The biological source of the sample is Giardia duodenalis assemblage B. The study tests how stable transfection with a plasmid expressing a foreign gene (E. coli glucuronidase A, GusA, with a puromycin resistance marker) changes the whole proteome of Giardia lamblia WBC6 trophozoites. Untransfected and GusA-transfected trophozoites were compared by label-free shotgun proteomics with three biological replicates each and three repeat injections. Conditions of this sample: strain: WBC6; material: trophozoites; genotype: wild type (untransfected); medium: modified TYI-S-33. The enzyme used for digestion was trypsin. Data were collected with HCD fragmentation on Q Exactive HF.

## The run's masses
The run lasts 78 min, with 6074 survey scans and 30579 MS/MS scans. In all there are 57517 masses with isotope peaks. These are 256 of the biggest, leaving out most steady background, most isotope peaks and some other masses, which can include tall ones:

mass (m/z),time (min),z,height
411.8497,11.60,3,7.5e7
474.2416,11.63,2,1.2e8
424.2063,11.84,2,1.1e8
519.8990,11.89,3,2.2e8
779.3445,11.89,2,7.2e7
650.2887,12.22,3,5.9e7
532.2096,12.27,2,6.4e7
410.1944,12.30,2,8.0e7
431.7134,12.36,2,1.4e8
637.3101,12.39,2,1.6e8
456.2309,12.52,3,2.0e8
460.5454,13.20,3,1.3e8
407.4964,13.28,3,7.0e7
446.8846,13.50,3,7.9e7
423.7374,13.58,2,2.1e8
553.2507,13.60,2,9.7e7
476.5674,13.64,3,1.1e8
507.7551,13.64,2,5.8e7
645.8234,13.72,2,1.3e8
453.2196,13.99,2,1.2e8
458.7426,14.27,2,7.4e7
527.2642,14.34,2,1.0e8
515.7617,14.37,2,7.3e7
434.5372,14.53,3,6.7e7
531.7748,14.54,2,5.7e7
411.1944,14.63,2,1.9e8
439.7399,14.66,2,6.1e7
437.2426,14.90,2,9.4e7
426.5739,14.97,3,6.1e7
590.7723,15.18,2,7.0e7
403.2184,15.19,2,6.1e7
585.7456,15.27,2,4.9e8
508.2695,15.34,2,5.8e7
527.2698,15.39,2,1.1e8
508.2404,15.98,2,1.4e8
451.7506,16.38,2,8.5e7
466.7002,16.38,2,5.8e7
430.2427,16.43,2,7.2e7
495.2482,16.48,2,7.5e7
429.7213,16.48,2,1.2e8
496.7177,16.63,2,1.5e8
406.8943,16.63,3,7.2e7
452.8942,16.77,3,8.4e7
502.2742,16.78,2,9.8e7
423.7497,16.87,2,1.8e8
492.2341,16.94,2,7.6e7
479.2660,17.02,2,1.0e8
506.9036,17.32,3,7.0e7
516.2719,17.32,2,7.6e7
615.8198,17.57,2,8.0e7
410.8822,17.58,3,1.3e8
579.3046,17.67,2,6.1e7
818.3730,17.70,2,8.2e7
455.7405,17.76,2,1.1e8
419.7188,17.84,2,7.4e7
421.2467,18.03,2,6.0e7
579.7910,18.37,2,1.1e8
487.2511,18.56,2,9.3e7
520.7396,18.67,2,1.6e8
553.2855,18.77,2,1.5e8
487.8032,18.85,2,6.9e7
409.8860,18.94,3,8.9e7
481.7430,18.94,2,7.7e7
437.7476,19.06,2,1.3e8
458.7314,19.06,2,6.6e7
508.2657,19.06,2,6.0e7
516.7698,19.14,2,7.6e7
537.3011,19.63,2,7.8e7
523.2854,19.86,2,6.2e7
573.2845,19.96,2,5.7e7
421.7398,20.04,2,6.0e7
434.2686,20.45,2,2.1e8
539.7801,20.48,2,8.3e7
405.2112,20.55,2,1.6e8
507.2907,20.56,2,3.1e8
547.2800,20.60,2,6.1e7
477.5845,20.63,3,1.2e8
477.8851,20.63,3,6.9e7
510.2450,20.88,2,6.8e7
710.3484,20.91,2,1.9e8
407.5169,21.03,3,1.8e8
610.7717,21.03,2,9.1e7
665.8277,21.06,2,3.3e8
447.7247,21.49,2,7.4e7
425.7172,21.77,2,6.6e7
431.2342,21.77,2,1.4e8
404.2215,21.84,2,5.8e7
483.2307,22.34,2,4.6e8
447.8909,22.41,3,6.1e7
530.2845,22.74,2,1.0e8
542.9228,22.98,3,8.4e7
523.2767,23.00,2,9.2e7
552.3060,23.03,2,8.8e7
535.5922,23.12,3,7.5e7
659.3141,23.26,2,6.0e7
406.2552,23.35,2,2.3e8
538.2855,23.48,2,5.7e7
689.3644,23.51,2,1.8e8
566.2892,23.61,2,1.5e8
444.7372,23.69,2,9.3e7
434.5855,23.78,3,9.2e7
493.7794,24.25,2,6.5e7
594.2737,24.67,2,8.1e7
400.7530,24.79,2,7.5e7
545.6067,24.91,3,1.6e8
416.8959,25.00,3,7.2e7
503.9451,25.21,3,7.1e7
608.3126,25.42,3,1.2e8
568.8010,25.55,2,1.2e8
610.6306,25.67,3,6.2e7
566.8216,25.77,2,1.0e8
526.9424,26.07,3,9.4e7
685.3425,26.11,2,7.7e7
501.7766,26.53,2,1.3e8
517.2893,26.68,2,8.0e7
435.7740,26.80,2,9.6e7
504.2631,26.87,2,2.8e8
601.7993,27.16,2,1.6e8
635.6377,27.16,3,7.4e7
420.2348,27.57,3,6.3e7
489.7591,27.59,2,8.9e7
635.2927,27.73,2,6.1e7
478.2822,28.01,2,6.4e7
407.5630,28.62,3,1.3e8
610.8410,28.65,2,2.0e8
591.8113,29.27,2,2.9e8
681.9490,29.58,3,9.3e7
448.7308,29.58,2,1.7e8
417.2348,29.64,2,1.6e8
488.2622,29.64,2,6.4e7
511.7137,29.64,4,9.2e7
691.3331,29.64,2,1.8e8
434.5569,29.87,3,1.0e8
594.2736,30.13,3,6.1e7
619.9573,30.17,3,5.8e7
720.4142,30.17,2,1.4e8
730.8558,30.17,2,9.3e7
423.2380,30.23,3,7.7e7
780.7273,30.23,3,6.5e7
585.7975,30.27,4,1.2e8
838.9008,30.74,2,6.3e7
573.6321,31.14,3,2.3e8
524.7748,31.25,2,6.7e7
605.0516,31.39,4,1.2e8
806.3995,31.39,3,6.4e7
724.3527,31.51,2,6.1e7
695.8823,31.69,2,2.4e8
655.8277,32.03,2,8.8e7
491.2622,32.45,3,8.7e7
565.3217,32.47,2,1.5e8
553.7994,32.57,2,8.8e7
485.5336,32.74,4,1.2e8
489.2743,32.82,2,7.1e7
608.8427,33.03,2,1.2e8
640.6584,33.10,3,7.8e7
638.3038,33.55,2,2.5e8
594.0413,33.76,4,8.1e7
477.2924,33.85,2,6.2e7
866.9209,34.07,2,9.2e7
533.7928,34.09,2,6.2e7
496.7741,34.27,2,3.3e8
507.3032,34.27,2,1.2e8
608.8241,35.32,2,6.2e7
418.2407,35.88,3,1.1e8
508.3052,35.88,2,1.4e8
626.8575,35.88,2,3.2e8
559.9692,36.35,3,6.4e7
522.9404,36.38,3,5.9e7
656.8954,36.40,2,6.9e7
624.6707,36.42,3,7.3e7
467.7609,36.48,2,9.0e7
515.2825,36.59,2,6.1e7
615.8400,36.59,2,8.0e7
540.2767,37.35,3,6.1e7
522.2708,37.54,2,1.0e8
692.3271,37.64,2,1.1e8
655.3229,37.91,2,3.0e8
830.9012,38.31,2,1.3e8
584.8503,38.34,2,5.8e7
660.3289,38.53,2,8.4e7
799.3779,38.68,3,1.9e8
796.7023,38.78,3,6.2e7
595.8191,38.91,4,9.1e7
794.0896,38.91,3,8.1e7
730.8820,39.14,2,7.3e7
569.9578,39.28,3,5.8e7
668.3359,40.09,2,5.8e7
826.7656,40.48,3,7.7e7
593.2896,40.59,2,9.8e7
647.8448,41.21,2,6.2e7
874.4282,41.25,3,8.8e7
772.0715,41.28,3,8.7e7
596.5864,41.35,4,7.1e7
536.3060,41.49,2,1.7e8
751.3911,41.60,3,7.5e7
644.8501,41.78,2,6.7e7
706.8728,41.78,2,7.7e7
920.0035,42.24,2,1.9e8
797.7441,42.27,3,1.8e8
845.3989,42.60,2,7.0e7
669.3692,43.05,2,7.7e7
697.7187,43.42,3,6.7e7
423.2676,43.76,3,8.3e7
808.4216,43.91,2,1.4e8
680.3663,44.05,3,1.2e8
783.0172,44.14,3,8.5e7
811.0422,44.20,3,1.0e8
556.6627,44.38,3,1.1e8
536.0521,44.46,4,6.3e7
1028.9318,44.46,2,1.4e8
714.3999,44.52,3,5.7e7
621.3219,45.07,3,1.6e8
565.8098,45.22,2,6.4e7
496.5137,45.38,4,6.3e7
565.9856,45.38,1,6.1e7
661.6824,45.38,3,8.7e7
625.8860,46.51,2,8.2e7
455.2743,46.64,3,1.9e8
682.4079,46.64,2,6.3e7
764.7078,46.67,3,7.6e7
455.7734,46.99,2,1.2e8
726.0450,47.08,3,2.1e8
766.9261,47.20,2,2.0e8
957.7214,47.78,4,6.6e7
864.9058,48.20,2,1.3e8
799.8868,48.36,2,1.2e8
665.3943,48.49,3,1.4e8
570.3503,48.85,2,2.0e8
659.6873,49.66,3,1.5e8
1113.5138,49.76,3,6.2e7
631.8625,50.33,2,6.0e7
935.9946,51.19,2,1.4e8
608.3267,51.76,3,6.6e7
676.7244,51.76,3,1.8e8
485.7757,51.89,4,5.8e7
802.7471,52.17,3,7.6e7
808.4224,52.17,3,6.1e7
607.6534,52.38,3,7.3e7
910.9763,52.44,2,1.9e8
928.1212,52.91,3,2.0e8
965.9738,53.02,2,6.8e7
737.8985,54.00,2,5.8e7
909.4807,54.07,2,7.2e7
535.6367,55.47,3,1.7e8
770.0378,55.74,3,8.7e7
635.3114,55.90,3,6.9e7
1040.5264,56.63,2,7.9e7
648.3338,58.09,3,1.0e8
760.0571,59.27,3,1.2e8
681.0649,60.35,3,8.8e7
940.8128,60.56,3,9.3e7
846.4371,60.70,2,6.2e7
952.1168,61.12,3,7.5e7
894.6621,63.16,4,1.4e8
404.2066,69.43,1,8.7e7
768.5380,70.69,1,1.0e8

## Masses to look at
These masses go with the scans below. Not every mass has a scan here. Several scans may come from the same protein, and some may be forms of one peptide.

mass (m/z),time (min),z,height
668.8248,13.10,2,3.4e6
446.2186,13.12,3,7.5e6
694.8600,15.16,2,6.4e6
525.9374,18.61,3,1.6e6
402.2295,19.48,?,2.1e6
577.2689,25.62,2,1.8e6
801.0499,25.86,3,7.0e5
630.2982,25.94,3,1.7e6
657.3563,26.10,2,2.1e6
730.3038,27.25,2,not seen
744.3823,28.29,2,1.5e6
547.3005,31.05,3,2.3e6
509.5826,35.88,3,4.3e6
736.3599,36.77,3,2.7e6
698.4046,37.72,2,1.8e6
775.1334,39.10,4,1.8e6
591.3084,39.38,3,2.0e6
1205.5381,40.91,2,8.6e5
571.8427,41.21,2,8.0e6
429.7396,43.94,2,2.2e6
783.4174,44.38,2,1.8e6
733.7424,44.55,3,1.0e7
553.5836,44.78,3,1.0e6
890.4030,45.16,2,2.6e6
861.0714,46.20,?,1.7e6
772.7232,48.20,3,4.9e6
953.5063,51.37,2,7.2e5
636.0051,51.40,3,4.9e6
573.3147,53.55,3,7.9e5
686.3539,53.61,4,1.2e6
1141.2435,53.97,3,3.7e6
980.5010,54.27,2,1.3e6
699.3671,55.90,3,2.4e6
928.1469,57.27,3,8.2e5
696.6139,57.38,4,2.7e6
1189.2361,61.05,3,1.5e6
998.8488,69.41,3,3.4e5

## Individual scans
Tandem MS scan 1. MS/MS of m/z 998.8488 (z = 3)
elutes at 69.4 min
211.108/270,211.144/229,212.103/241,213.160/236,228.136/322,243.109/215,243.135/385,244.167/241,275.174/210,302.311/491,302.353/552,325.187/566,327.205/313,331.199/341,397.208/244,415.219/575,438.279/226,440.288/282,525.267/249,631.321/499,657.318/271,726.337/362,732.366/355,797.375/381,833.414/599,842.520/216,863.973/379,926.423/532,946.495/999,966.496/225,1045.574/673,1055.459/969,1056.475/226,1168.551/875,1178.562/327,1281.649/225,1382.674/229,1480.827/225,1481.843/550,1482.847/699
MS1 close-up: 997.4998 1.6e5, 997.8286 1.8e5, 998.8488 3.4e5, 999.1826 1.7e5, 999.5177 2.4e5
Ions assigned: y(3)-NH3 2+ 211.11, y(2) 275.17, int(NPL) 325.19, b(4)-H2O 397.21, b(4) 415.22, y(4) 525.27, b(6) 657.32, y(6) 726.34, y(7) 797.38, y(8) 926.42, y(9) 1055.46, y(10) 1168.55, y(11) 1281.65, y(12) 1382.67, b(13)-H2O 1480.83
Best match: VDVTQNPLLIEIYNTLIEEANSSYQK
Assignment confidence: 0.90

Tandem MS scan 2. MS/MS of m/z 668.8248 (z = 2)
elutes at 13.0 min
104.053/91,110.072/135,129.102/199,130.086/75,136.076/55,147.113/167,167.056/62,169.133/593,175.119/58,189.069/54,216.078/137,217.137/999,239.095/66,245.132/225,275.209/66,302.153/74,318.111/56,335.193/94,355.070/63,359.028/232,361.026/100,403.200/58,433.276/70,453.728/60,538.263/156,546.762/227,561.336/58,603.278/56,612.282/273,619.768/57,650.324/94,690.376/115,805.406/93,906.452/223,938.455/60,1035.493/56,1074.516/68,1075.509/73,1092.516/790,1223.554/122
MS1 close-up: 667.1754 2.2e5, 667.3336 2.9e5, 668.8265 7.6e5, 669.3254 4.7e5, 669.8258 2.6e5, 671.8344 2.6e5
Ions assigned: Imm-M 104.05, y(1)-H2O 129.10, y(1)-NH3 130.09, y(1) 147.11, int(MG) 189.07, a(2) 217.14, b(2) 245.13, y(2) 275.21, b(3) 302.15, int(MGE) 318.11, y(4) 433.28, y(8) 2+ 453.73, y(10) 2+ 546.76, y(5) 561.34, y(11)-H2O 2+ 603.28, y(11) 2+ 612.28, y(6) 690.38, y(7) 805.41, y(8) 906.45, y(9) 1035.49, y(10) 1092.52, y(11) 1223.55
Best match: IMGETDEQSAKK
Assignment confidence: 0.99

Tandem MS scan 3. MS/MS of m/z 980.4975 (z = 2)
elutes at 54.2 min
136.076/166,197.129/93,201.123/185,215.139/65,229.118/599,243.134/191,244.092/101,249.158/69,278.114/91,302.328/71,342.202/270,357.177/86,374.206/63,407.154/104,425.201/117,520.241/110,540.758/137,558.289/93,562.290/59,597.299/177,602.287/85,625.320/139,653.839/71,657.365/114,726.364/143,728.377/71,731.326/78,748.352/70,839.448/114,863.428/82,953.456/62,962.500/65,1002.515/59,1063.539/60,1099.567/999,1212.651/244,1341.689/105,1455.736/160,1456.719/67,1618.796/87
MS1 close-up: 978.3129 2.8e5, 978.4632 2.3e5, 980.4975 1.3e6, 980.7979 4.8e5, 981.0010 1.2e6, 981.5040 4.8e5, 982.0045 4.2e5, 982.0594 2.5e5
Ions assigned: Imm-Y 136.08, int(LT-H2O) 197.13, a(2) 201.12, int(LT) 215.14, b(2) 229.12, int(EL) 243.13, int(NE) 244.09, int(YN) 278.11, b(3) 342.20, int(NEL) 357.18, int(LPY) 374.21, int(YNE) 407.15, y(3) 425.20, int(ELYN) 520.24, int(PYLTS) 562.29, b(5)-NH3 602.29, y(5) 625.32, y(6) 726.36, y(12) 2+ 728.38, b(6)-NH3 731.33, b(6) 748.35, y(7) 839.45, y(8) 1002.52, y(9) 1099.57, y(10) 1212.65, y(11) 1341.69, y(12) 1455.74, y(13) 1618.80
Best match: VELYNELPYLTSIYDK
Assignment confidence: 0.99

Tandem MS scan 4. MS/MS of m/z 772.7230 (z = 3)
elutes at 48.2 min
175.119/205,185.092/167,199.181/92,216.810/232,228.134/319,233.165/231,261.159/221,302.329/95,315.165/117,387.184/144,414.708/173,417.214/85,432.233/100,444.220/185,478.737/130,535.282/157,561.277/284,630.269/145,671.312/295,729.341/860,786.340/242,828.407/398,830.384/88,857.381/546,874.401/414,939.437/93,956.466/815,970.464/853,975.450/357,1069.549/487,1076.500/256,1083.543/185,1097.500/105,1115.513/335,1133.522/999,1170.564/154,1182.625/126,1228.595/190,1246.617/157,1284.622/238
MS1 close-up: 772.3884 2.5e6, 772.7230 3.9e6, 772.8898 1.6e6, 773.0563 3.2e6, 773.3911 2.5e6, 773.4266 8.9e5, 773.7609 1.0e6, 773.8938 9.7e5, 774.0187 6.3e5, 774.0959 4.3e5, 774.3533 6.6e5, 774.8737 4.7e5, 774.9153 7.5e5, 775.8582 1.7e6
Ions assigned: no assignments
Best match: unidentified
Some peaks fit a peptide that may have been co-isolated: IFNSLLADGYFER, charge 2, m/z 772.89; its peaks: y(1) 175.12, b(2) 261.16, y(5) 671.31, y(6) 786.34, y(7) 857.38, y(8) 970.46, y(9) 1083.54, y(11) 1284.62

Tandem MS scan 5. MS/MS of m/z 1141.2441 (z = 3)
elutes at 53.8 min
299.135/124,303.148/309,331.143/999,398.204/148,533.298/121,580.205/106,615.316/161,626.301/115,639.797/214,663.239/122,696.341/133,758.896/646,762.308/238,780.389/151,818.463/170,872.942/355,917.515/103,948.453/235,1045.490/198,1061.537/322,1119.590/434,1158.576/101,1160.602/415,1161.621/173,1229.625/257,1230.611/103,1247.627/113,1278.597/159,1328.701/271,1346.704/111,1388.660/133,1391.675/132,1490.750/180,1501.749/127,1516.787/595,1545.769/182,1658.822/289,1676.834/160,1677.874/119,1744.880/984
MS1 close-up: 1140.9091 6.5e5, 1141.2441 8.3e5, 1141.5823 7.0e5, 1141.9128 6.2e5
Ions assigned: int(PSN) 299.14, a(3) 303.15, b(3) 331.14, int(PSNV) 398.20, y(5) 533.30, int(PMPSNV) 626.30, b(12) 2+ 639.80, b(13) 2+ 696.34, y(15) 2+ 758.90, b(15)-H2O 2+ 780.39, y(8) 818.46, y(17) 2+ 872.94, y(11) 1119.59, b(12) 1278.60, b(13) 1391.68, b(14) 1490.75, y(15) 1516.79, b(16)-H2O 1658.82, b(16) 1676.83, y(17) 1744.88
Best match: C(cam)GIPSNNVAEHVIVSVPMPSNVSDVTAIESLGK isolated at M+1
Assignment confidence: 0.90

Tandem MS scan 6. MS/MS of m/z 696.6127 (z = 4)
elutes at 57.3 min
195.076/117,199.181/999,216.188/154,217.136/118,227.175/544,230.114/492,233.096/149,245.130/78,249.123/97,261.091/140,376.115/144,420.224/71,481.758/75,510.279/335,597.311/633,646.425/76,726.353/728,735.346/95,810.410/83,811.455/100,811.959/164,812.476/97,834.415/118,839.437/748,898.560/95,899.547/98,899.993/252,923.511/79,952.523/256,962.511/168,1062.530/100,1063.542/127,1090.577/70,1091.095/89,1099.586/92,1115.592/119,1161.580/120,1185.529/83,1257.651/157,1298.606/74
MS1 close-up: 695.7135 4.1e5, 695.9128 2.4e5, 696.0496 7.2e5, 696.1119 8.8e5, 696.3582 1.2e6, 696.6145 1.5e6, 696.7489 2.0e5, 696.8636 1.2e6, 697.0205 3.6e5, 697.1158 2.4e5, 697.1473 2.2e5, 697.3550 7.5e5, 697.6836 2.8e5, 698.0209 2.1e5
Ions assigned: a(2) 199.18, int(LM-CO) 217.14, b(2) 227.18, int(ME-CO) 233.10, int(LM) 245.13, int(TF) 249.12, int(ME) 261.09, int(MED) 376.12, y(7) 2+ 420.22, y(4) 510.28, y(5) 597.31, y(6) 726.35, y(7) 839.44, y(8) 952.52, y(19) 2+ 1090.58, y(9) 1099.59, y(11) 1257.65, b(11) 1298.61
Best match: LLMEDPYIDHALIGTFILESPTHR isolated at M+2
Assignment confidence: 0.90

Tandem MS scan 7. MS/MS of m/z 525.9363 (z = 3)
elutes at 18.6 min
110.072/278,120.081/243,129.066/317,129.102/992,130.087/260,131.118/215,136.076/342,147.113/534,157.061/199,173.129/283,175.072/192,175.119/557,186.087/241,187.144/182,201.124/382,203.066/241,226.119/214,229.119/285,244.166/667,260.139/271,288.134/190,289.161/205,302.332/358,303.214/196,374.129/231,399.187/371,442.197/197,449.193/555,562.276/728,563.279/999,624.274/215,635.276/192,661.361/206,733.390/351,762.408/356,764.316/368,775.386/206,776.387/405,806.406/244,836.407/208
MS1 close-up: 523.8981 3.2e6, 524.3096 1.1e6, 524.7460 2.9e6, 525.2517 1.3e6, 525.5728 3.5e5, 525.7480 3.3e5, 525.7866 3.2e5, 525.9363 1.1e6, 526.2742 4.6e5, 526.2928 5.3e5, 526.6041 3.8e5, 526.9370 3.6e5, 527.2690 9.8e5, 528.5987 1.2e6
Ions assigned: y(1) 175.12, y(2) 303.21, y(6) 661.36, y(7) 762.41
Best match: ESDIIAGQTETAGKR
Assignment confidence: 0.90
Probable co-eluting peptide: SDNGLIC(cam)GGR, charge 2, m/z 524.75; its peaks: b(2) 203.07, y(3) 289.16, b(4) 374.13, y(4) 449.19, y(5) 562.28

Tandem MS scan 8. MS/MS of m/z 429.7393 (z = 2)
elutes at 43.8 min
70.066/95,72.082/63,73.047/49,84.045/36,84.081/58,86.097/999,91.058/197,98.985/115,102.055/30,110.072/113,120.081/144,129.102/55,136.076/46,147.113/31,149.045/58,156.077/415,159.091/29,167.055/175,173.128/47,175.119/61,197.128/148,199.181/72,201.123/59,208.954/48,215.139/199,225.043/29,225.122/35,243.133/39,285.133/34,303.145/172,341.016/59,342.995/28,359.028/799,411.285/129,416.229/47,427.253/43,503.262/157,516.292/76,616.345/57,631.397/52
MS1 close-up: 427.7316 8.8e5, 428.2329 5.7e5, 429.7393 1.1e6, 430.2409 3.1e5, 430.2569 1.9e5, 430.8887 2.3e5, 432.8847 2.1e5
Ions assigned: Imm-E-H2O 84.05, Imm-L/I 86.10, a(1) 102.06, Imm-H 110.07, Imm-F 120.08, y(1) 156.08, int(LS-CO) 173.13, int(LS) 201.12, a(2) 215.14, b(2)-H2O 225.12, b(2) 243.13, y(2)-H2O 285.13, y(2) 303.15, y(3) 416.23, y(4) 503.26, y(5) 616.35
Best match: ELLSLFH
Assignment confidence: 0.99

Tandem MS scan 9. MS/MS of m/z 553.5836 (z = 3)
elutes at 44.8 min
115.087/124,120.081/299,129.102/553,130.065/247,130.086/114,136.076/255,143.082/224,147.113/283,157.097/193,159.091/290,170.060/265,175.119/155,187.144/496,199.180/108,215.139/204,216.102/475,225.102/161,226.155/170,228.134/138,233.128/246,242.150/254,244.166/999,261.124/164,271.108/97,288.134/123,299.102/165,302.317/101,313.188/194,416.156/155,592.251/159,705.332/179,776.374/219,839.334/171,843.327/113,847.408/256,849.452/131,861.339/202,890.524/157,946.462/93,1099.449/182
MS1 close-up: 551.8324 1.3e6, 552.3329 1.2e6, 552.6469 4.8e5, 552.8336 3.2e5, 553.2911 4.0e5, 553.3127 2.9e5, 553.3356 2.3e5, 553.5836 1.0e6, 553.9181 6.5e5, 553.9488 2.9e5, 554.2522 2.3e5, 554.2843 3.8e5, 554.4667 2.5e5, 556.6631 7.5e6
Ions assigned: no assignments
Best match: no peptide assigned

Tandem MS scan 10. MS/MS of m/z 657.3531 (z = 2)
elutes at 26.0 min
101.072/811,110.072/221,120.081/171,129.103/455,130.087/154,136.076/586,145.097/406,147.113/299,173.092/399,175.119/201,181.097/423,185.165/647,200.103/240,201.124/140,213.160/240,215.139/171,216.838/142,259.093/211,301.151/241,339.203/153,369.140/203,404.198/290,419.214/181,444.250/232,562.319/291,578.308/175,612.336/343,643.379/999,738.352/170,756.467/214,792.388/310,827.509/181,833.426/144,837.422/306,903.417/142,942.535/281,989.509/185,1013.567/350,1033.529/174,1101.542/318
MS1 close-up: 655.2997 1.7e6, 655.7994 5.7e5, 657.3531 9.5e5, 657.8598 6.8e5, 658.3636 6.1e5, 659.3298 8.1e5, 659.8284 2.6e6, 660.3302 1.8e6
Ions assigned: Imm-Q 101.07, y(1)-H2O 129.10, y(1)-NH3 130.09, a(2) 145.10, y(1) 147.11, b(2) 173.09, b(3) 301.15, int(PLQ) 339.20, y(11)-H2O 2+ 562.32, y(6) 643.38, y(7) 756.47, y(8) 827.51, y(9) 942.54, y(10) 1013.57
Best match: TAQADALPLQASK
Assignment confidence: 0.90

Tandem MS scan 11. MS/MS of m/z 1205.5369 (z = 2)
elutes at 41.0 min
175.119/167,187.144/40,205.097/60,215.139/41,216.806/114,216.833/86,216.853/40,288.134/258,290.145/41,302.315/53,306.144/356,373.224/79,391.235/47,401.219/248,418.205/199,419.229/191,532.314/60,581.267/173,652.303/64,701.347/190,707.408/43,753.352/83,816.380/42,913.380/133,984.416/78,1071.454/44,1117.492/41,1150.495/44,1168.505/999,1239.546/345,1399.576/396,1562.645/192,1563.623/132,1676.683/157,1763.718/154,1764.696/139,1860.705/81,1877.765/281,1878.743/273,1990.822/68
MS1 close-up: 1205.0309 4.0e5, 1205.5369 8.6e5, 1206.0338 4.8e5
Ions assigned: no assignments
Best match: none found

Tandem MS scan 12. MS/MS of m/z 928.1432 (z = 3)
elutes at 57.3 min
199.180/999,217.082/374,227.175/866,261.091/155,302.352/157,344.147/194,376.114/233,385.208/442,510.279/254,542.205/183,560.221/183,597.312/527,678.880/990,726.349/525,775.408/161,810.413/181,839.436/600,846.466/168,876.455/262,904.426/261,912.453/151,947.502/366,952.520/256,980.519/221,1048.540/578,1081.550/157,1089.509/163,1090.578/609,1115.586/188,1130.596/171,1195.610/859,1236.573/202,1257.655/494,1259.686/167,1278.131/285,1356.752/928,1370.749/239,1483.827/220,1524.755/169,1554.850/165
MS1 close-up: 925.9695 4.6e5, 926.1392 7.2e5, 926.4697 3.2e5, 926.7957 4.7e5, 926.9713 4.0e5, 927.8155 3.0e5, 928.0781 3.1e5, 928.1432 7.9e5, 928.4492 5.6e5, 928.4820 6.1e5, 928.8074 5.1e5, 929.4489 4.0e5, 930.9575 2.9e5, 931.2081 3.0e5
Ions assigned: a(2) 199.18, int(ES) 217.08, b(2) 227.18, int(ME) 261.09, int(MED) 376.11, y(4) 510.28, y(5) 597.31, y(6) 726.35, y(7) 839.44, y(15) 2+ 846.47, y(8) 952.52, y(19) 2+ 1090.58, y(11) 1257.66, y(22) 2+ 1278.13, y(12) 1370.75, y(13) 1483.83, y(14) 1554.85
Best match: LLMEDPYIDHALIGTFILESPTHR isolated at M+1
Assignment confidence: 0.99

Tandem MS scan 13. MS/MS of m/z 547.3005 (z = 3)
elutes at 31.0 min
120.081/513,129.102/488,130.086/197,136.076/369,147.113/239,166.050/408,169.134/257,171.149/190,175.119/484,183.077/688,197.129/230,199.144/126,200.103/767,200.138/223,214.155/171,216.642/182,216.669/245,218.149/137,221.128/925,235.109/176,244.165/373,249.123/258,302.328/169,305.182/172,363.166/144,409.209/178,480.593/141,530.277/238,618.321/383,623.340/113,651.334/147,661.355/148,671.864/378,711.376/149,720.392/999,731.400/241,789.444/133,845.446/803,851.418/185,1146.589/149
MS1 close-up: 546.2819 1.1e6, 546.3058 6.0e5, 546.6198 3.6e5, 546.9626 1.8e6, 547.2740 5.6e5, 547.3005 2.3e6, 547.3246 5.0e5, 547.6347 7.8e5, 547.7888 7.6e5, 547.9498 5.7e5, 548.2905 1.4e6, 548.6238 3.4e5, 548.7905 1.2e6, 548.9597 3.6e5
Ions assigned: y(1)-H2O 129.10, y(1)-NH3 130.09, y(1) 147.11, b(2)-NH3 183.08, b(2) 200.10, y(2)-H2O 200.14, y(2) 218.15, y(3) 305.18, int(PPVD) 409.21, y(13) 3+ 480.59, y(11) 2+ 623.34, int(PPVDEI) 651.33, y(6) 661.36, y(12) 2+ 671.86, b(13) 2+ 711.38, y(13) 2+ 720.39, y(7) 789.44, y(10) 1146.59
Best match: AQPPVDEIKENLSAK isolated at M+1
Assignment confidence: 0.90

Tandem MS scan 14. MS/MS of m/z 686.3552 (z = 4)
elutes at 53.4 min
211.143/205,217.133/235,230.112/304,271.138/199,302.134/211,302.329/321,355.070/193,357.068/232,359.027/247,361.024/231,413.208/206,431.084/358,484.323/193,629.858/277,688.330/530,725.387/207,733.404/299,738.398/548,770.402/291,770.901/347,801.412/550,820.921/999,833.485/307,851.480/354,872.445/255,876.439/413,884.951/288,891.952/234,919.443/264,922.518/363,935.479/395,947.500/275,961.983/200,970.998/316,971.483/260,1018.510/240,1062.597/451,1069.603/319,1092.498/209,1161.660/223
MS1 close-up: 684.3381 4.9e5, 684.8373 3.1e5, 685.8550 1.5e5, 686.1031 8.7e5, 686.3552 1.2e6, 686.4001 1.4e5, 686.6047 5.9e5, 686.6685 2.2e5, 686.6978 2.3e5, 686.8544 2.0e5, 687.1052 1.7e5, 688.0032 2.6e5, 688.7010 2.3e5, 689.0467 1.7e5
Ions assigned: a(2) 217.13, int(TQ) 230.11, int(DVS) 302.13, b(7) 688.33, y(6) 733.40, y(13) 2+ 770.40, y(13) 2+ 13C 770.90, b(8) 801.41, y(14) 2+ 820.92, b(9) 872.45, y(15)-NH3 2+ 876.44, y(15) 2+ 884.95, y(16) 2+ 935.48, y(8) 947.50, y(17)-H2O 2+ 961.98, y(17) 2+ 971.00
Best match: FPSVEGALATQTSTFEKDVSEELKK isolated at M+1
Assignment confidence: 0.90

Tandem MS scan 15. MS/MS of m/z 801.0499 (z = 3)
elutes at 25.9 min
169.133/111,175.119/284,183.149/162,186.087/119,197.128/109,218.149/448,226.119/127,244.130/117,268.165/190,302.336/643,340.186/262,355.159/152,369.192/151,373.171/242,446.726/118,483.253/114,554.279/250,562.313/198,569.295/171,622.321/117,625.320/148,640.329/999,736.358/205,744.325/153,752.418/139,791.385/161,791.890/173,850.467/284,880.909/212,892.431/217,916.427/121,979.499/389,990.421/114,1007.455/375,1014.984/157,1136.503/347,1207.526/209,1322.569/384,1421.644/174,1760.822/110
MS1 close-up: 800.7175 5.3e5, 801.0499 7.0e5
Ions assigned: no assignments
Best match: none found

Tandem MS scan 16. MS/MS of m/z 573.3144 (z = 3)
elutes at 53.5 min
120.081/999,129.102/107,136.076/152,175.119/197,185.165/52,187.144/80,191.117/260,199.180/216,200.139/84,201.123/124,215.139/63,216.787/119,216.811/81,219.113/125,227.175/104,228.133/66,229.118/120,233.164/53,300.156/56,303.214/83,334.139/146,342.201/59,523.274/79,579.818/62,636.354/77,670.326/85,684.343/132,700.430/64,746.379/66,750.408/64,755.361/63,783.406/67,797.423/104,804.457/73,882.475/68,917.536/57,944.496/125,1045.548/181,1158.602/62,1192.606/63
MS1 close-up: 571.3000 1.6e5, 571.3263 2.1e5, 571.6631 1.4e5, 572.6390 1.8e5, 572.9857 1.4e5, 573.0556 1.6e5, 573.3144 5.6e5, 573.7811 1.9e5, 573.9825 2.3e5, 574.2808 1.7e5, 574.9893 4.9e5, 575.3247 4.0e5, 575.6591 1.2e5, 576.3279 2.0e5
Ions assigned: Imm-F 120.08, y(1) 175.12, int(LT-CO) 187.14, a(2) 191.12, int(LL-CO) 199.18, int(DL-CO) 201.12, int(LT) 215.14, b(2) 219.11, int(LL) 227.18, int(DL) 229.12, int(ADL) 300.16, y(2) 303.21, b(3) 334.14, int(DLL) 342.20, y(8) 2+ 523.27, y(9) 2+ 579.82, y(10) 2+ 636.35, y(5) 684.34, y(12) 2+ 750.41, y(6) 797.42, y(7) 944.50, y(8) 1045.55
Best match: FADLLLTFLHDEKR
Assignment confidence: 0.99

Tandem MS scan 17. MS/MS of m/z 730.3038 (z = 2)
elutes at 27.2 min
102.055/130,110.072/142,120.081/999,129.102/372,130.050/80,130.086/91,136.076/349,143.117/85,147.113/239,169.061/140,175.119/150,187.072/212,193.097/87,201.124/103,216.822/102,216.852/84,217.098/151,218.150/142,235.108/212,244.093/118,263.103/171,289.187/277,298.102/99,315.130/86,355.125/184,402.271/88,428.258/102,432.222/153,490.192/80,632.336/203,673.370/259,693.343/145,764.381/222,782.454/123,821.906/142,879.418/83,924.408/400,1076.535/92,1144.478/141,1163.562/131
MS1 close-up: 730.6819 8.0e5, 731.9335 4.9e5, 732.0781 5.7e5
Ions assigned: a(1) 102.06, y(1)-H2O 129.10, y(1)-NH3 130.09, Imm-Y 136.08, y(1) 147.11, b(2)-H2O 169.06, b(2) 187.07, y(2)-NH3 201.12, y(2) 218.15, int(GEG) 244.09, y(3) 289.19, b(3)-H2O 298.10, b(4)-H2O 355.13, y(4) 402.27, y(6) 693.34, y(7) 764.38, y(8) 924.41
Best match: EGEGYC(cam)AC(cam)MIAAK
Assignment confidence: 0.99

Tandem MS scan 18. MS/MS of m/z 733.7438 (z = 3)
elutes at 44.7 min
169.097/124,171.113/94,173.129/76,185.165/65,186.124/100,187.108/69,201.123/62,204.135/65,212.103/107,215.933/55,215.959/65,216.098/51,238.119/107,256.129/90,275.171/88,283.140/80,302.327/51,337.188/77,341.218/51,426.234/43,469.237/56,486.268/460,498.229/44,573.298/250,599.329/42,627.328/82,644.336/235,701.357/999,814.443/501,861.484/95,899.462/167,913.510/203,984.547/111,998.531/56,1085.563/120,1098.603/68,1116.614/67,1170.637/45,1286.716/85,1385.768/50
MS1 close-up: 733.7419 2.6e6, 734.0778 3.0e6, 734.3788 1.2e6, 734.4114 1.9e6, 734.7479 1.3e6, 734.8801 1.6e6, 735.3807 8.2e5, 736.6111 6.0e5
Ions assigned: b(2)-NH3 169.10, int(VA) 171.11, int(LS-CO) 173.13, b(2) 186.12, y(2)-NH3 187.11, int(LS) 201.12, y(2) 204.14, int(NP) 212.10, int(TN) 216.10, int(PAS-H2O) 238.12, int(PAS) 256.13, y(3) 275.17, int(NPA) 283.14, int(AVIG) 341.22, int(LTNP) 426.23, y(5)-NH3 469.24, y(5) 486.27, y(6) 573.30, b(12)-H2O 2+ 599.33, y(7) 644.34, y(8) 701.36, y(9) 814.44, b(8) 861.48, y(10) 913.51, y(11) 984.55, b(11)-H2O 1098.60, b(11) 1116.61, y(13) 1170.64, b(13) 1286.72, b(14) 1385.77
Best match: GKLSFLTNPASVAVIGASPNAGK
Assignment confidence: 0.99

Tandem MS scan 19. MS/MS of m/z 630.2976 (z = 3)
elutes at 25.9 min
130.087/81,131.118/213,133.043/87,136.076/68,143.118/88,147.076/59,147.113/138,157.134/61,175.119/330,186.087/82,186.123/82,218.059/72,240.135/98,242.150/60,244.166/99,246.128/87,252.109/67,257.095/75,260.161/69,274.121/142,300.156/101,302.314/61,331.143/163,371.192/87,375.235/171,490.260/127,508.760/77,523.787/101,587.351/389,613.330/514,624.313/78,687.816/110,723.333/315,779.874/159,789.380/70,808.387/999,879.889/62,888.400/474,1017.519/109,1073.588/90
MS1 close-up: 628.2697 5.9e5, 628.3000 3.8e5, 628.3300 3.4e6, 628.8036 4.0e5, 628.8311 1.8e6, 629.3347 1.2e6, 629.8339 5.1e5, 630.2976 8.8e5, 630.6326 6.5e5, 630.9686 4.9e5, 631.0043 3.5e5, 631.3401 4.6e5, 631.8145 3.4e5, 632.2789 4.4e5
Ions assigned: Imm-C(cam) 133.04, y(1) 175.12, int(C(cam)G) 218.06, int(GLA) 242.15, a(2) 246.13, b(2) 274.12, int(LAD) 300.16, b(3) 331.14, y(3) 375.24, y(4) 490.26, y(9) 2+ 508.76, y(12) 2+ 687.82, y(13) 2+ 723.33, y(14) 2+ 779.87, y(7) 789.38, y(15) 2+ 808.39, y(16)-NH3 2+ 879.89, y(16) 2+ 888.40
Best match: IC(cam)GLADNEARPSDDLSR
Assignment confidence: 0.99

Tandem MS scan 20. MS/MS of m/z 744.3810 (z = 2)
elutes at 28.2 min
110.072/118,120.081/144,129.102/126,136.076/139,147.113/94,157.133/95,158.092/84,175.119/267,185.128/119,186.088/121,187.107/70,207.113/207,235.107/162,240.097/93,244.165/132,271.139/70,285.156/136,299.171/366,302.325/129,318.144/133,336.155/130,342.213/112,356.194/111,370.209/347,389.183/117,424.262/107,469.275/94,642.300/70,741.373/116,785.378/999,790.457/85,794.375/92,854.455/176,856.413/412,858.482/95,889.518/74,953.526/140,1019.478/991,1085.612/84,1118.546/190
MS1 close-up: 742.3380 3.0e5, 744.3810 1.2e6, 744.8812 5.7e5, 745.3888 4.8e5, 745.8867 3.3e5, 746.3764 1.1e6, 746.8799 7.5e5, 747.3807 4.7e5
Ions assigned: Imm-Y 136.08, a(2) 157.13, y(1)-NH3 158.09, y(1) 175.12, b(2) 185.13, int(NA) 186.09, int(YA-CO) 207.11, int(YA) 235.11, int(NAV) 285.16, b(3) 299.17, a(4) 342.21, b(4) 370.21, b(5) 469.28, y(7) 785.38, y(8) 856.41, y(9) 1019.48, y(10) 1118.55
Best match: ALNAVYAPPSEAER
Assignment confidence: 0.90

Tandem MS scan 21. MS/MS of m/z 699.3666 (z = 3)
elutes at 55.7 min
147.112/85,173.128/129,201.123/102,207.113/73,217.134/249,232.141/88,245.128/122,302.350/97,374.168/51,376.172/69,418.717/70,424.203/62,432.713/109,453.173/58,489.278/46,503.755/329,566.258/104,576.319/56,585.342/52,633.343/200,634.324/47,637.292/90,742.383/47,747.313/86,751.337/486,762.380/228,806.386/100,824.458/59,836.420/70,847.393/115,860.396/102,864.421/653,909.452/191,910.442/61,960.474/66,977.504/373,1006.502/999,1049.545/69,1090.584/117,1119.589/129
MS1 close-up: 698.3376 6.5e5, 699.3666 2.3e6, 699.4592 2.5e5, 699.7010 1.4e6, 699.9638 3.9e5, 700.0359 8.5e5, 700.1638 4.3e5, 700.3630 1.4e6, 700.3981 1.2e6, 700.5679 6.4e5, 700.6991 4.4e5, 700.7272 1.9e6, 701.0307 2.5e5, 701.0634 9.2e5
Ions assigned: y(1) 147.11, int(PF-CO) 217.13, int(PF) 245.13, int(PFE) 374.17, b(7) 2+ 376.17, b(8)-NH3 2+ 424.20, b(8) 2+ 432.71, b(4) 453.17, y(9) 2+ 503.76, b(5) 566.26, y(5) 576.32, y(6) 633.34, b(6) 637.29, b(7) 751.34, y(7) 762.38, a(8) 836.42, b(8)-NH3 847.39, b(8) 864.42, y(8) 909.45, b(17)-NH3 2+ 910.44, b(9)-NH3 960.47, b(9) 977.50, y(9) 1006.50, b(10) 1090.58, y(10) 1119.59
Best match: GHEEIANLLLPFEGGMQLK
Assignment confidence: 0.99

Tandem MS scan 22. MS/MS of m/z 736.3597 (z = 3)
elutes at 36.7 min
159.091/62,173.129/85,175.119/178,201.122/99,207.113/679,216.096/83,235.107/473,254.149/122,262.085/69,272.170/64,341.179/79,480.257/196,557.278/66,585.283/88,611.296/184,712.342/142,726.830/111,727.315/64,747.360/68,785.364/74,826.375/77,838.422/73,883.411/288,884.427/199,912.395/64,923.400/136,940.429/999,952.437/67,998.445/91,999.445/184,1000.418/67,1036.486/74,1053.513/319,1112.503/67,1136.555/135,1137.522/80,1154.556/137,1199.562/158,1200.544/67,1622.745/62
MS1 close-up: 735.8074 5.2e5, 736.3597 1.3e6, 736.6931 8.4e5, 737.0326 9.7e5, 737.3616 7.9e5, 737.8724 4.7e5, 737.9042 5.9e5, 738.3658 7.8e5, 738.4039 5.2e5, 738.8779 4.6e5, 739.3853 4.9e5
Ions assigned: y(1) 175.12, a(2) 207.11, int(NT) 216.10, b(2) 235.11, int(PGV) 254.15, y(4) 480.26, b(6) 585.28, y(5) 611.30, y(6) 712.34, b(9) 838.42, y(8) 883.41, y(9)-NH3 923.40, y(9) 940.43, b(11)-NH3 1036.49, b(11) 1053.51, b(12)-H2O 1136.56, b(12)-NH3 1137.52, b(12) 1154.56
Best match: SFVGGHPGVNTTLGGNTMGFTR
Assignment confidence: 0.99

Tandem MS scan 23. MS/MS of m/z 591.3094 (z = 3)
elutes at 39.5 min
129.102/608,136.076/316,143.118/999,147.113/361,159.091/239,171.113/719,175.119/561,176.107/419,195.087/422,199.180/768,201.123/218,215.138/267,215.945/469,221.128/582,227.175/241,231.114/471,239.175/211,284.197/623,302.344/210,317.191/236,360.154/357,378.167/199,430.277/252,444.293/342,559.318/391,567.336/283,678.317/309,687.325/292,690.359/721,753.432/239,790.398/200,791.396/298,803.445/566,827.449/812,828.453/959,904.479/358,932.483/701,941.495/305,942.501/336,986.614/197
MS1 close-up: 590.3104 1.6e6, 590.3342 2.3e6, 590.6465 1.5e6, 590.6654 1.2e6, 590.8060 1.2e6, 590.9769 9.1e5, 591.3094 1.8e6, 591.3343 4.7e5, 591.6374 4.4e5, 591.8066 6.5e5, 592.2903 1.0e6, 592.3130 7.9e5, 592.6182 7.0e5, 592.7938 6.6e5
Ions assigned: Imm-Y 136.08, a(2) 143.12, b(2) 171.11, y(1) 175.12, b(3) 284.20, y(3) 317.19, y(4) 430.28, y(5) 567.34, y(12)-H2O 2+ 678.32, y(14)-H2O 2+ 791.40, y(7) 827.45, y(7) 13C 828.45, y(8) 941.50, y(8) 13C 942.50
Best match: GILIEN(deam)GMNPYHLAAR isolated at M+2
Assignment confidence: 0.85

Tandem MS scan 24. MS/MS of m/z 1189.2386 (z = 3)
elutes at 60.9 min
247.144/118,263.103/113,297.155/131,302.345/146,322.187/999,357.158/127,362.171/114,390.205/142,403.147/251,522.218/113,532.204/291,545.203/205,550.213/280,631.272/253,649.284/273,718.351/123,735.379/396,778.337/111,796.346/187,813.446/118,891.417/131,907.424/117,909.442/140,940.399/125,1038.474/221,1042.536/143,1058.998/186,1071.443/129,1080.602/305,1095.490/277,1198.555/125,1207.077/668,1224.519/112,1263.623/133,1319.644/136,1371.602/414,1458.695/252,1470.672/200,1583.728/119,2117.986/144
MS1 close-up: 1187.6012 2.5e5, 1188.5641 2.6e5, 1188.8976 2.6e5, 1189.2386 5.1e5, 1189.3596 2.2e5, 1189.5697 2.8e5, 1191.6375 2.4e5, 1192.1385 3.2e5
Ions assigned: int(FV) 247.14, int(DF) 263.10, int(PAGA) 297.16, y(2) 322.19, int(DFV) 362.17, int(FLE) 390.21, b(4) 403.15, a(5) 522.22, b(5)-H2O 532.20, b(5) 550.21, b(6)-H2O 631.27, b(6) 649.28, y(6)-NH3 718.35, y(6) 735.38, b(7)-H2O 778.34, b(7) 796.35, b(8)-H2O 891.42, y(8) 907.42, b(8) 909.44, b(9) 1038.47, y(19) 2+ 1059.00, y(10) 1095.49, y(23)-NH3 2+ 1198.56, y(23) 2+ 1207.08, y(11) 1224.52, b(24) 2+ 1263.62, b(12) 1319.64, y(12) 1371.60, y(13) 1470.67, y(14) 1583.73
Best match: SAEDFVFLEIPAGAPNGHQLVFEGMGDQGLDFR isolated at M+2
Assignment confidence: 0.99

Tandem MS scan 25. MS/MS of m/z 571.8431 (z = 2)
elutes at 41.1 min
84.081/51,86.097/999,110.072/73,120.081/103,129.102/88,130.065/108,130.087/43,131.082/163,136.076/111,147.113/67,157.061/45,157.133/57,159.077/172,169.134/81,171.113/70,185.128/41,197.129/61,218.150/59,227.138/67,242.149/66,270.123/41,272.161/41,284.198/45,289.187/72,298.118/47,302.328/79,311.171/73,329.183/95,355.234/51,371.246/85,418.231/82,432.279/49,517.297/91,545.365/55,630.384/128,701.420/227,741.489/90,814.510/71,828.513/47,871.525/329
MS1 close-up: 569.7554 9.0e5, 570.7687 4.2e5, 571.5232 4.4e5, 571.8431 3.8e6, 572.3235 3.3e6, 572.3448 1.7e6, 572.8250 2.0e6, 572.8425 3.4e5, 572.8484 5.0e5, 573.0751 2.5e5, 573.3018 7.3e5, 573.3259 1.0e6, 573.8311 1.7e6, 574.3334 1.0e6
Ions assigned: Imm-K-NH3 84.08, Imm-L/I 86.10, y(1)-H2O 129.10, y(1)-NH3 130.09, a(2) 131.08, y(1) 147.11, int(AI-CO) 157.13, b(2) 159.08, int(IG) 171.11, int(AI) 185.13, y(2) 218.15, int(AIG) 242.15, b(3) 272.16, int(IGL) 284.20, y(3) 289.19, b(4)-H2O 311.17, b(4) 329.18, int(AIGL) 355.23, y(4) 418.23, y(5) 517.30, y(6) 630.38, y(7) 701.42, y(8) 814.51, y(9) 871.53
Best match: SAIGLAIVEAAK
Assignment confidence: 0.99

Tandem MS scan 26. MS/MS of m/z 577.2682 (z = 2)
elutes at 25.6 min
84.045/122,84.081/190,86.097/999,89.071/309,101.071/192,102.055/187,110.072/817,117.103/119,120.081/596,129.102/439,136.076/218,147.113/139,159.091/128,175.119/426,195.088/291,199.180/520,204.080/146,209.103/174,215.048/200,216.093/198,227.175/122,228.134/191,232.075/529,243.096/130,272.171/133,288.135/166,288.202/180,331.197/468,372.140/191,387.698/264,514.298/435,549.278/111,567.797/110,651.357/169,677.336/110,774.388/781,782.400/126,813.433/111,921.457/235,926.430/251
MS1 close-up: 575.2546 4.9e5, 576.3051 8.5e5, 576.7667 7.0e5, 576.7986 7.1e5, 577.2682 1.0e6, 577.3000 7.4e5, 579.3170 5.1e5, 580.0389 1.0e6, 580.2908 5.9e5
Ions assigned: Imm-E-H2O 84.05, Imm-L/I 86.10, Imm-E 102.06, Imm-H 110.07, y(1) 175.12, b(2) 243.10, y(2) 288.20, b(3) 372.14, y(4) 514.30, y(5) 651.36, y(6) 782.40
Best match: (ac)-AEEMHPELR
Assignment confidence: 0.95
Probable co-eluting peptide: AC(cam)FPQYNPR, charge 2, m/z 576.77; its peaks: b(2) 232.08, y(2) 272.17, y(4) 549.28, y(5) 677.34, y(6) 774.39, y(7) 921.46

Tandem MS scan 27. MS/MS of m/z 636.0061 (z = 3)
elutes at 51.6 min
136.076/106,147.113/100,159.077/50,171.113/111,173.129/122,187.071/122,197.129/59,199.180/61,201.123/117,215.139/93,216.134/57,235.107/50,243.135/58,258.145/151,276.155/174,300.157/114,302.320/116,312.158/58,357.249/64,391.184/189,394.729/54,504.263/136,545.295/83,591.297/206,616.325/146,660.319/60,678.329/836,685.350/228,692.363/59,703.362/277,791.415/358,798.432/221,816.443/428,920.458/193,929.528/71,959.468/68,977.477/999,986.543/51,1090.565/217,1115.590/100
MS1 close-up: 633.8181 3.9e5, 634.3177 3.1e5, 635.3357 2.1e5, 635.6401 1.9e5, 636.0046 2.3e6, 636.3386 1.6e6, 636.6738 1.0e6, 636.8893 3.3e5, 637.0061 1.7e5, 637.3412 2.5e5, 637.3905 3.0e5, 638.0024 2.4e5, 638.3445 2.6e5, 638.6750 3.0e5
Ions assigned: y(1) 147.11, int(AS) 159.08, int(VA) 171.11, int(TV-CO) 173.13, int(GE) 187.07, int(TV) 201.12, int(EI-CO) 215.14, b(2) 216.13, int(EI) 243.14, y(2)-H2O 258.15, y(2) 276.16, b(6)-NH3 2+ 300.16, y(3) 391.18, y(4) 504.26, b(5) 545.30, y(5) 591.30, b(6) 616.33, y(6)-H2O 660.32, y(6) 678.33, b(7)-H2O 685.35, b(7) 703.36, y(7) 791.42, b(8)-H2O 798.43, b(8) 816.44, y(8) 920.46, b(9) 929.53, y(9)-H2O 959.47, y(9) 977.48, b(10) 986.54, y(10) 1090.57, b(11) 1115.59
Best match: SKETVASIIGEISSLDEK
Assignment confidence: 0.99

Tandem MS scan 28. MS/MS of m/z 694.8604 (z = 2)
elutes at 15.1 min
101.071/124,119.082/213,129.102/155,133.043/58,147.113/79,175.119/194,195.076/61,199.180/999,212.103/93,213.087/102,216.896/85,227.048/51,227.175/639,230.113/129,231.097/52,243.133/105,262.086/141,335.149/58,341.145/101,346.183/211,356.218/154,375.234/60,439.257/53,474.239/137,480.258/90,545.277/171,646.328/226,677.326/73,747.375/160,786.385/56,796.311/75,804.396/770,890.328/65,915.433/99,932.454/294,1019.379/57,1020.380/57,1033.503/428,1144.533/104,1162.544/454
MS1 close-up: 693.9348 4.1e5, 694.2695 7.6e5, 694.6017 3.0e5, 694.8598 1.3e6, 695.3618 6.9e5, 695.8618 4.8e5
Ions assigned: Imm-Q 101.07, y(1) 175.12, a(2) 199.18, int(TQ-H2O) 212.10, int(ET-H2O) 213.09, b(2) 227.18, int(TQ) 230.11, int(ET) 231.10, int(IE) 243.13, y(4) 346.18, b(3) 356.22, b(4)-H2O 439.26, y(5) 474.24, y(6) 545.28, y(7) 646.33, y(8) 747.38, y(9)-H2O 786.39, y(9) 804.40, y(10)-NH3 915.43, y(10) 932.45, y(11) 1033.50, y(12)-H2O 1144.53, y(12) 1162.54
Best match: IIETQGTTAQGGGR
Assignment confidence: 0.99

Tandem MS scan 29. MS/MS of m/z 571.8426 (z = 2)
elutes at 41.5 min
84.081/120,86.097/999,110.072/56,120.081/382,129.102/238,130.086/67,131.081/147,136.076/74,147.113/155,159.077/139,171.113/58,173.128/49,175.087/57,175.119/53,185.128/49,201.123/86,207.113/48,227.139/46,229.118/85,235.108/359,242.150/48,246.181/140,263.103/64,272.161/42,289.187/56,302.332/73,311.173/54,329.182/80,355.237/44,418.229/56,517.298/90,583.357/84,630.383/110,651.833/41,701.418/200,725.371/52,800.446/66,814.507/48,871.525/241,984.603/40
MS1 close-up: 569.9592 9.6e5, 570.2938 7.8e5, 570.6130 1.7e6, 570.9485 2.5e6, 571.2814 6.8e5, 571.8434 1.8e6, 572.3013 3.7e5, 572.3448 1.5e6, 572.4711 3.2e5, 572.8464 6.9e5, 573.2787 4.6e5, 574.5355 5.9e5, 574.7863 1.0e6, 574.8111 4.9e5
The same precursor as scan 25 and at about the same time. The peaks in common include that scan's y(1), y(3), y(4), y(5), y(6), y(7), y(8) and y(9).
Ions assigned: Imm-K-NH3 84.08, Imm-L/I 86.10, y(1)-H2O 129.10, y(1)-NH3 130.09, a(2) 131.08, y(1) 147.11, b(2) 159.08, int(IG) 171.11, int(AI) 185.13, y(2)-NH3 201.12, int(VE) 229.12, int(AIG) 242.15, b(3) 272.16, y(3) 289.19, b(4)-H2O 311.17, b(4) 329.18, int(AIGL) 355.24, y(4) 418.23, y(5) 517.30, y(6) 630.38, y(7) 701.42, y(8) 814.51, y(9) 871.53, y(10) 984.60
Best match: SAIGLAIVEAAK
Assignment confidence: 0.99

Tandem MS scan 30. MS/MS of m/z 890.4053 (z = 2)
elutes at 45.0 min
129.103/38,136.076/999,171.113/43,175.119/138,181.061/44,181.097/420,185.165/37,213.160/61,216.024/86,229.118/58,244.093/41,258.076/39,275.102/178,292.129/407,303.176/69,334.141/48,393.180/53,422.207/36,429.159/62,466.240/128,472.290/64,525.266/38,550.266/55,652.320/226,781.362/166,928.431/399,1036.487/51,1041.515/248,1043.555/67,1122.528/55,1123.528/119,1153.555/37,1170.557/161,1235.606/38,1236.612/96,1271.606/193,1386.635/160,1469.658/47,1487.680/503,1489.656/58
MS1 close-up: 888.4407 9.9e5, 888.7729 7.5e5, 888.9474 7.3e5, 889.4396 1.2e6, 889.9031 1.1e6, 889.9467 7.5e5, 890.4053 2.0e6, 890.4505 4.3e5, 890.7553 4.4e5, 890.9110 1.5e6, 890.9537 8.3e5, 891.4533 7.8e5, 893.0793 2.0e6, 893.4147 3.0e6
Ions assigned: Imm-Y 136.08, y(1) 175.12, b(2)-NH3 275.10, b(2) 292.13, y(2) 303.18, b(3) 393.18, y(3) 466.24, y(4) 652.32, y(5) 781.36, y(6) 928.43, y(7) 1041.52, y(8) 1170.56, y(9) 1271.61, y(10) 1386.64, y(11)-H2O 1469.66, y(11) 1487.68
Best match: YQTDTEIFEWYQR isolated at M+1
Assignment confidence: 0.99

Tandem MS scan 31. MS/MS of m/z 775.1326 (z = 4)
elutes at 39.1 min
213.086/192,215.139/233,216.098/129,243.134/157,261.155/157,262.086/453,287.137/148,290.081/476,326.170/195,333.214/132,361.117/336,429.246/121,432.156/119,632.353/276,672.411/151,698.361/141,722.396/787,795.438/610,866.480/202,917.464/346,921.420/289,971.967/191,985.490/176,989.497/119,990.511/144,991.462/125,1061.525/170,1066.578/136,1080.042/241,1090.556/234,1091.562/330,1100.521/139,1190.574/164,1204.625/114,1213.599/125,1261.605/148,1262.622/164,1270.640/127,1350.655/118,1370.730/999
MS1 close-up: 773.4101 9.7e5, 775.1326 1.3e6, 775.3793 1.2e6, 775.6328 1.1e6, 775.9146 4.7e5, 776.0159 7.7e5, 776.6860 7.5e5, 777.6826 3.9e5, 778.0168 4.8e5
Ions assigned: a(2) 262.09, b(2) 290.08, int(PDI) 326.17, y(3) 333.21, b(3) 361.12, b(4) 432.16, y(16) 2+ 917.46, b(8)-H2O 921.42, y(9) 985.49, b(17)-H2O 2+ 990.51, y(19) 2+ 1080.04, y(10) 1100.52, y(11) 1213.60, y(12) 1350.66
Best match: C(cam)EAALEKHPDIPIC(cam)IHLDHGDTLESVK
Assignment confidence: 0.90

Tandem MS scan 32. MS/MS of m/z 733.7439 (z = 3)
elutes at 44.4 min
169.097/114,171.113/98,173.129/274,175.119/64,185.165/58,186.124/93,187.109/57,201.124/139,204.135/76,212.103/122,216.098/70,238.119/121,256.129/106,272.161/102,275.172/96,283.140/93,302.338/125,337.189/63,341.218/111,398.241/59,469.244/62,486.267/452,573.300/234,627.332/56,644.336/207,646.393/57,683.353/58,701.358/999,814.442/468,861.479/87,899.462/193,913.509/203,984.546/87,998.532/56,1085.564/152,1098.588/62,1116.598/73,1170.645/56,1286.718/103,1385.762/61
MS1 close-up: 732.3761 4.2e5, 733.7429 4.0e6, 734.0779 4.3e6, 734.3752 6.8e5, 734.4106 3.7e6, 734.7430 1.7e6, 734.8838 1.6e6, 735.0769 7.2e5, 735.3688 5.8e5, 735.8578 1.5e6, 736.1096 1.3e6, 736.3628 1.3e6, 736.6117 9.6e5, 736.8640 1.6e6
Same precursor as scan 18 and at about the same time. Shared peaks include that scan's y(5), y(6), y(7), y(8), y(9), y(10), y(11) and y(13).
Ions assigned: b(2)-NH3 169.10, int(VA) 171.11, int(LS-CO) 173.13, b(2) 186.12, y(2)-NH3 187.11, int(LS) 201.12, y(2) 204.14, int(NP) 212.10, int(TN) 216.10, int(PAS-H2O) 238.12, int(PAS) 256.13, y(3) 275.17, int(NPA) 283.14, int(AVIG) 341.22, y(5)-NH3 469.24, y(5) 486.27, y(6) 573.30, y(7) 644.34, b(6) 646.39, y(8)-H2O 683.35, y(8) 701.36, y(9) 814.44, b(8) 861.48, y(10) 913.51, y(11) 984.55, b(11)-H2O 1098.59, b(11) 1116.60, y(13) 1170.65, b(13) 1286.72
Best match: GKLSFLTNPASVAVIGASPNAGK
Assignment confidence: 0.99

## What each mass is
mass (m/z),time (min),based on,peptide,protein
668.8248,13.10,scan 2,IMGETDEQSAKK,-
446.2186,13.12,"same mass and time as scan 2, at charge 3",IMGETDEQSAKK,-
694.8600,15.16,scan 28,IIETQGTTAQGGGR,-
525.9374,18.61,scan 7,ESDIIAGQTETAGKR,-
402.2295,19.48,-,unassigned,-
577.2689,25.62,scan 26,(ac)-AEEMHPELR,-
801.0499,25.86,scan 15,unassigned,-
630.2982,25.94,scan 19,IC(cam)GLADNEARPSDDLSR,-
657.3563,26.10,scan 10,TAQADALPLQASK,-
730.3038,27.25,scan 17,EGEGYC(cam)AC(cam)MIAAK,Protein 21.1 (A0A132NT91)
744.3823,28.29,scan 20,ALNAVYAPPSEAER,-
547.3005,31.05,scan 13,AQPPVDEIKENLSAK isolated at M+1,-
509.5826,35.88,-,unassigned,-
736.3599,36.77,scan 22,SFVGGHPGVNTTLGGNTMGFTR,-
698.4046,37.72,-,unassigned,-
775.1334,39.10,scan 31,C(cam)EAALEKHPDIPIC(cam)IHLDHGDTLESVK,-
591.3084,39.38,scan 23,GILIEN(deam)GMNPYHLAAR isolated at M+2,Protein 21.1 (A0A132NT91)
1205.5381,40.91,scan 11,unassigned,-
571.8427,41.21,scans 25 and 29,SAIGLAIVEAAK,-
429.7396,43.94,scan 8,ELLSLFH,Protein 21.1 (A0A132NT91)
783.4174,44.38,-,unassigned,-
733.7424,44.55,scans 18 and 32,GKLSFLTNPASVAVIGASPNAGK,-
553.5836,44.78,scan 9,unassigned,-
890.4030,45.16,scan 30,YQTDTEIFEWYQR isolated at M+1,-
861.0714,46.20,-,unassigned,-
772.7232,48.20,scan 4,unassigned,-
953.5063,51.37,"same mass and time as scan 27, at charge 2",SKETVASIIGEISSLDEK,-
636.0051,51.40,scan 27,SKETVASIIGEISSLDEK,-
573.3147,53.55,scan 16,FADLLLTFLHDEKR,-
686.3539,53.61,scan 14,FPSVEGALATQTSTFEKDVSEELKK isolated at M+1,-
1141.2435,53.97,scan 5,C(cam)GIPSNNVAEHVIVSVPMPSNVSDVTAIESLGK isolated at M+1,-
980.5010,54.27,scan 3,VELYNELPYLTSIYDK,-
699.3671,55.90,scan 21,GHEEIANLLLPFEGGMQLK,Protein 21.1 (A0A132NT91)
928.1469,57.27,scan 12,LLMEDPYIDHALIGTFILESPTHR isolated at M+1,-
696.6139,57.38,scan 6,LLMEDPYIDHALIGTFILESPTHR isolated at M+2,-
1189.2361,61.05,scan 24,SAEDFVFLEIPAGAPNGHQLVFEGMGDQGLDFR isolated at M+2,-
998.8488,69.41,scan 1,VDVTQNPLLIEIYNTLIEEANSSYQK,-

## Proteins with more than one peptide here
- Scans 8, 17, 21 and 23: 4 peptides of Protein 21.1 (QR46_2721, A0A132NT91). These scans cover residues 91-106, 662-680, 747-759 and 795-801 of its 801 residues.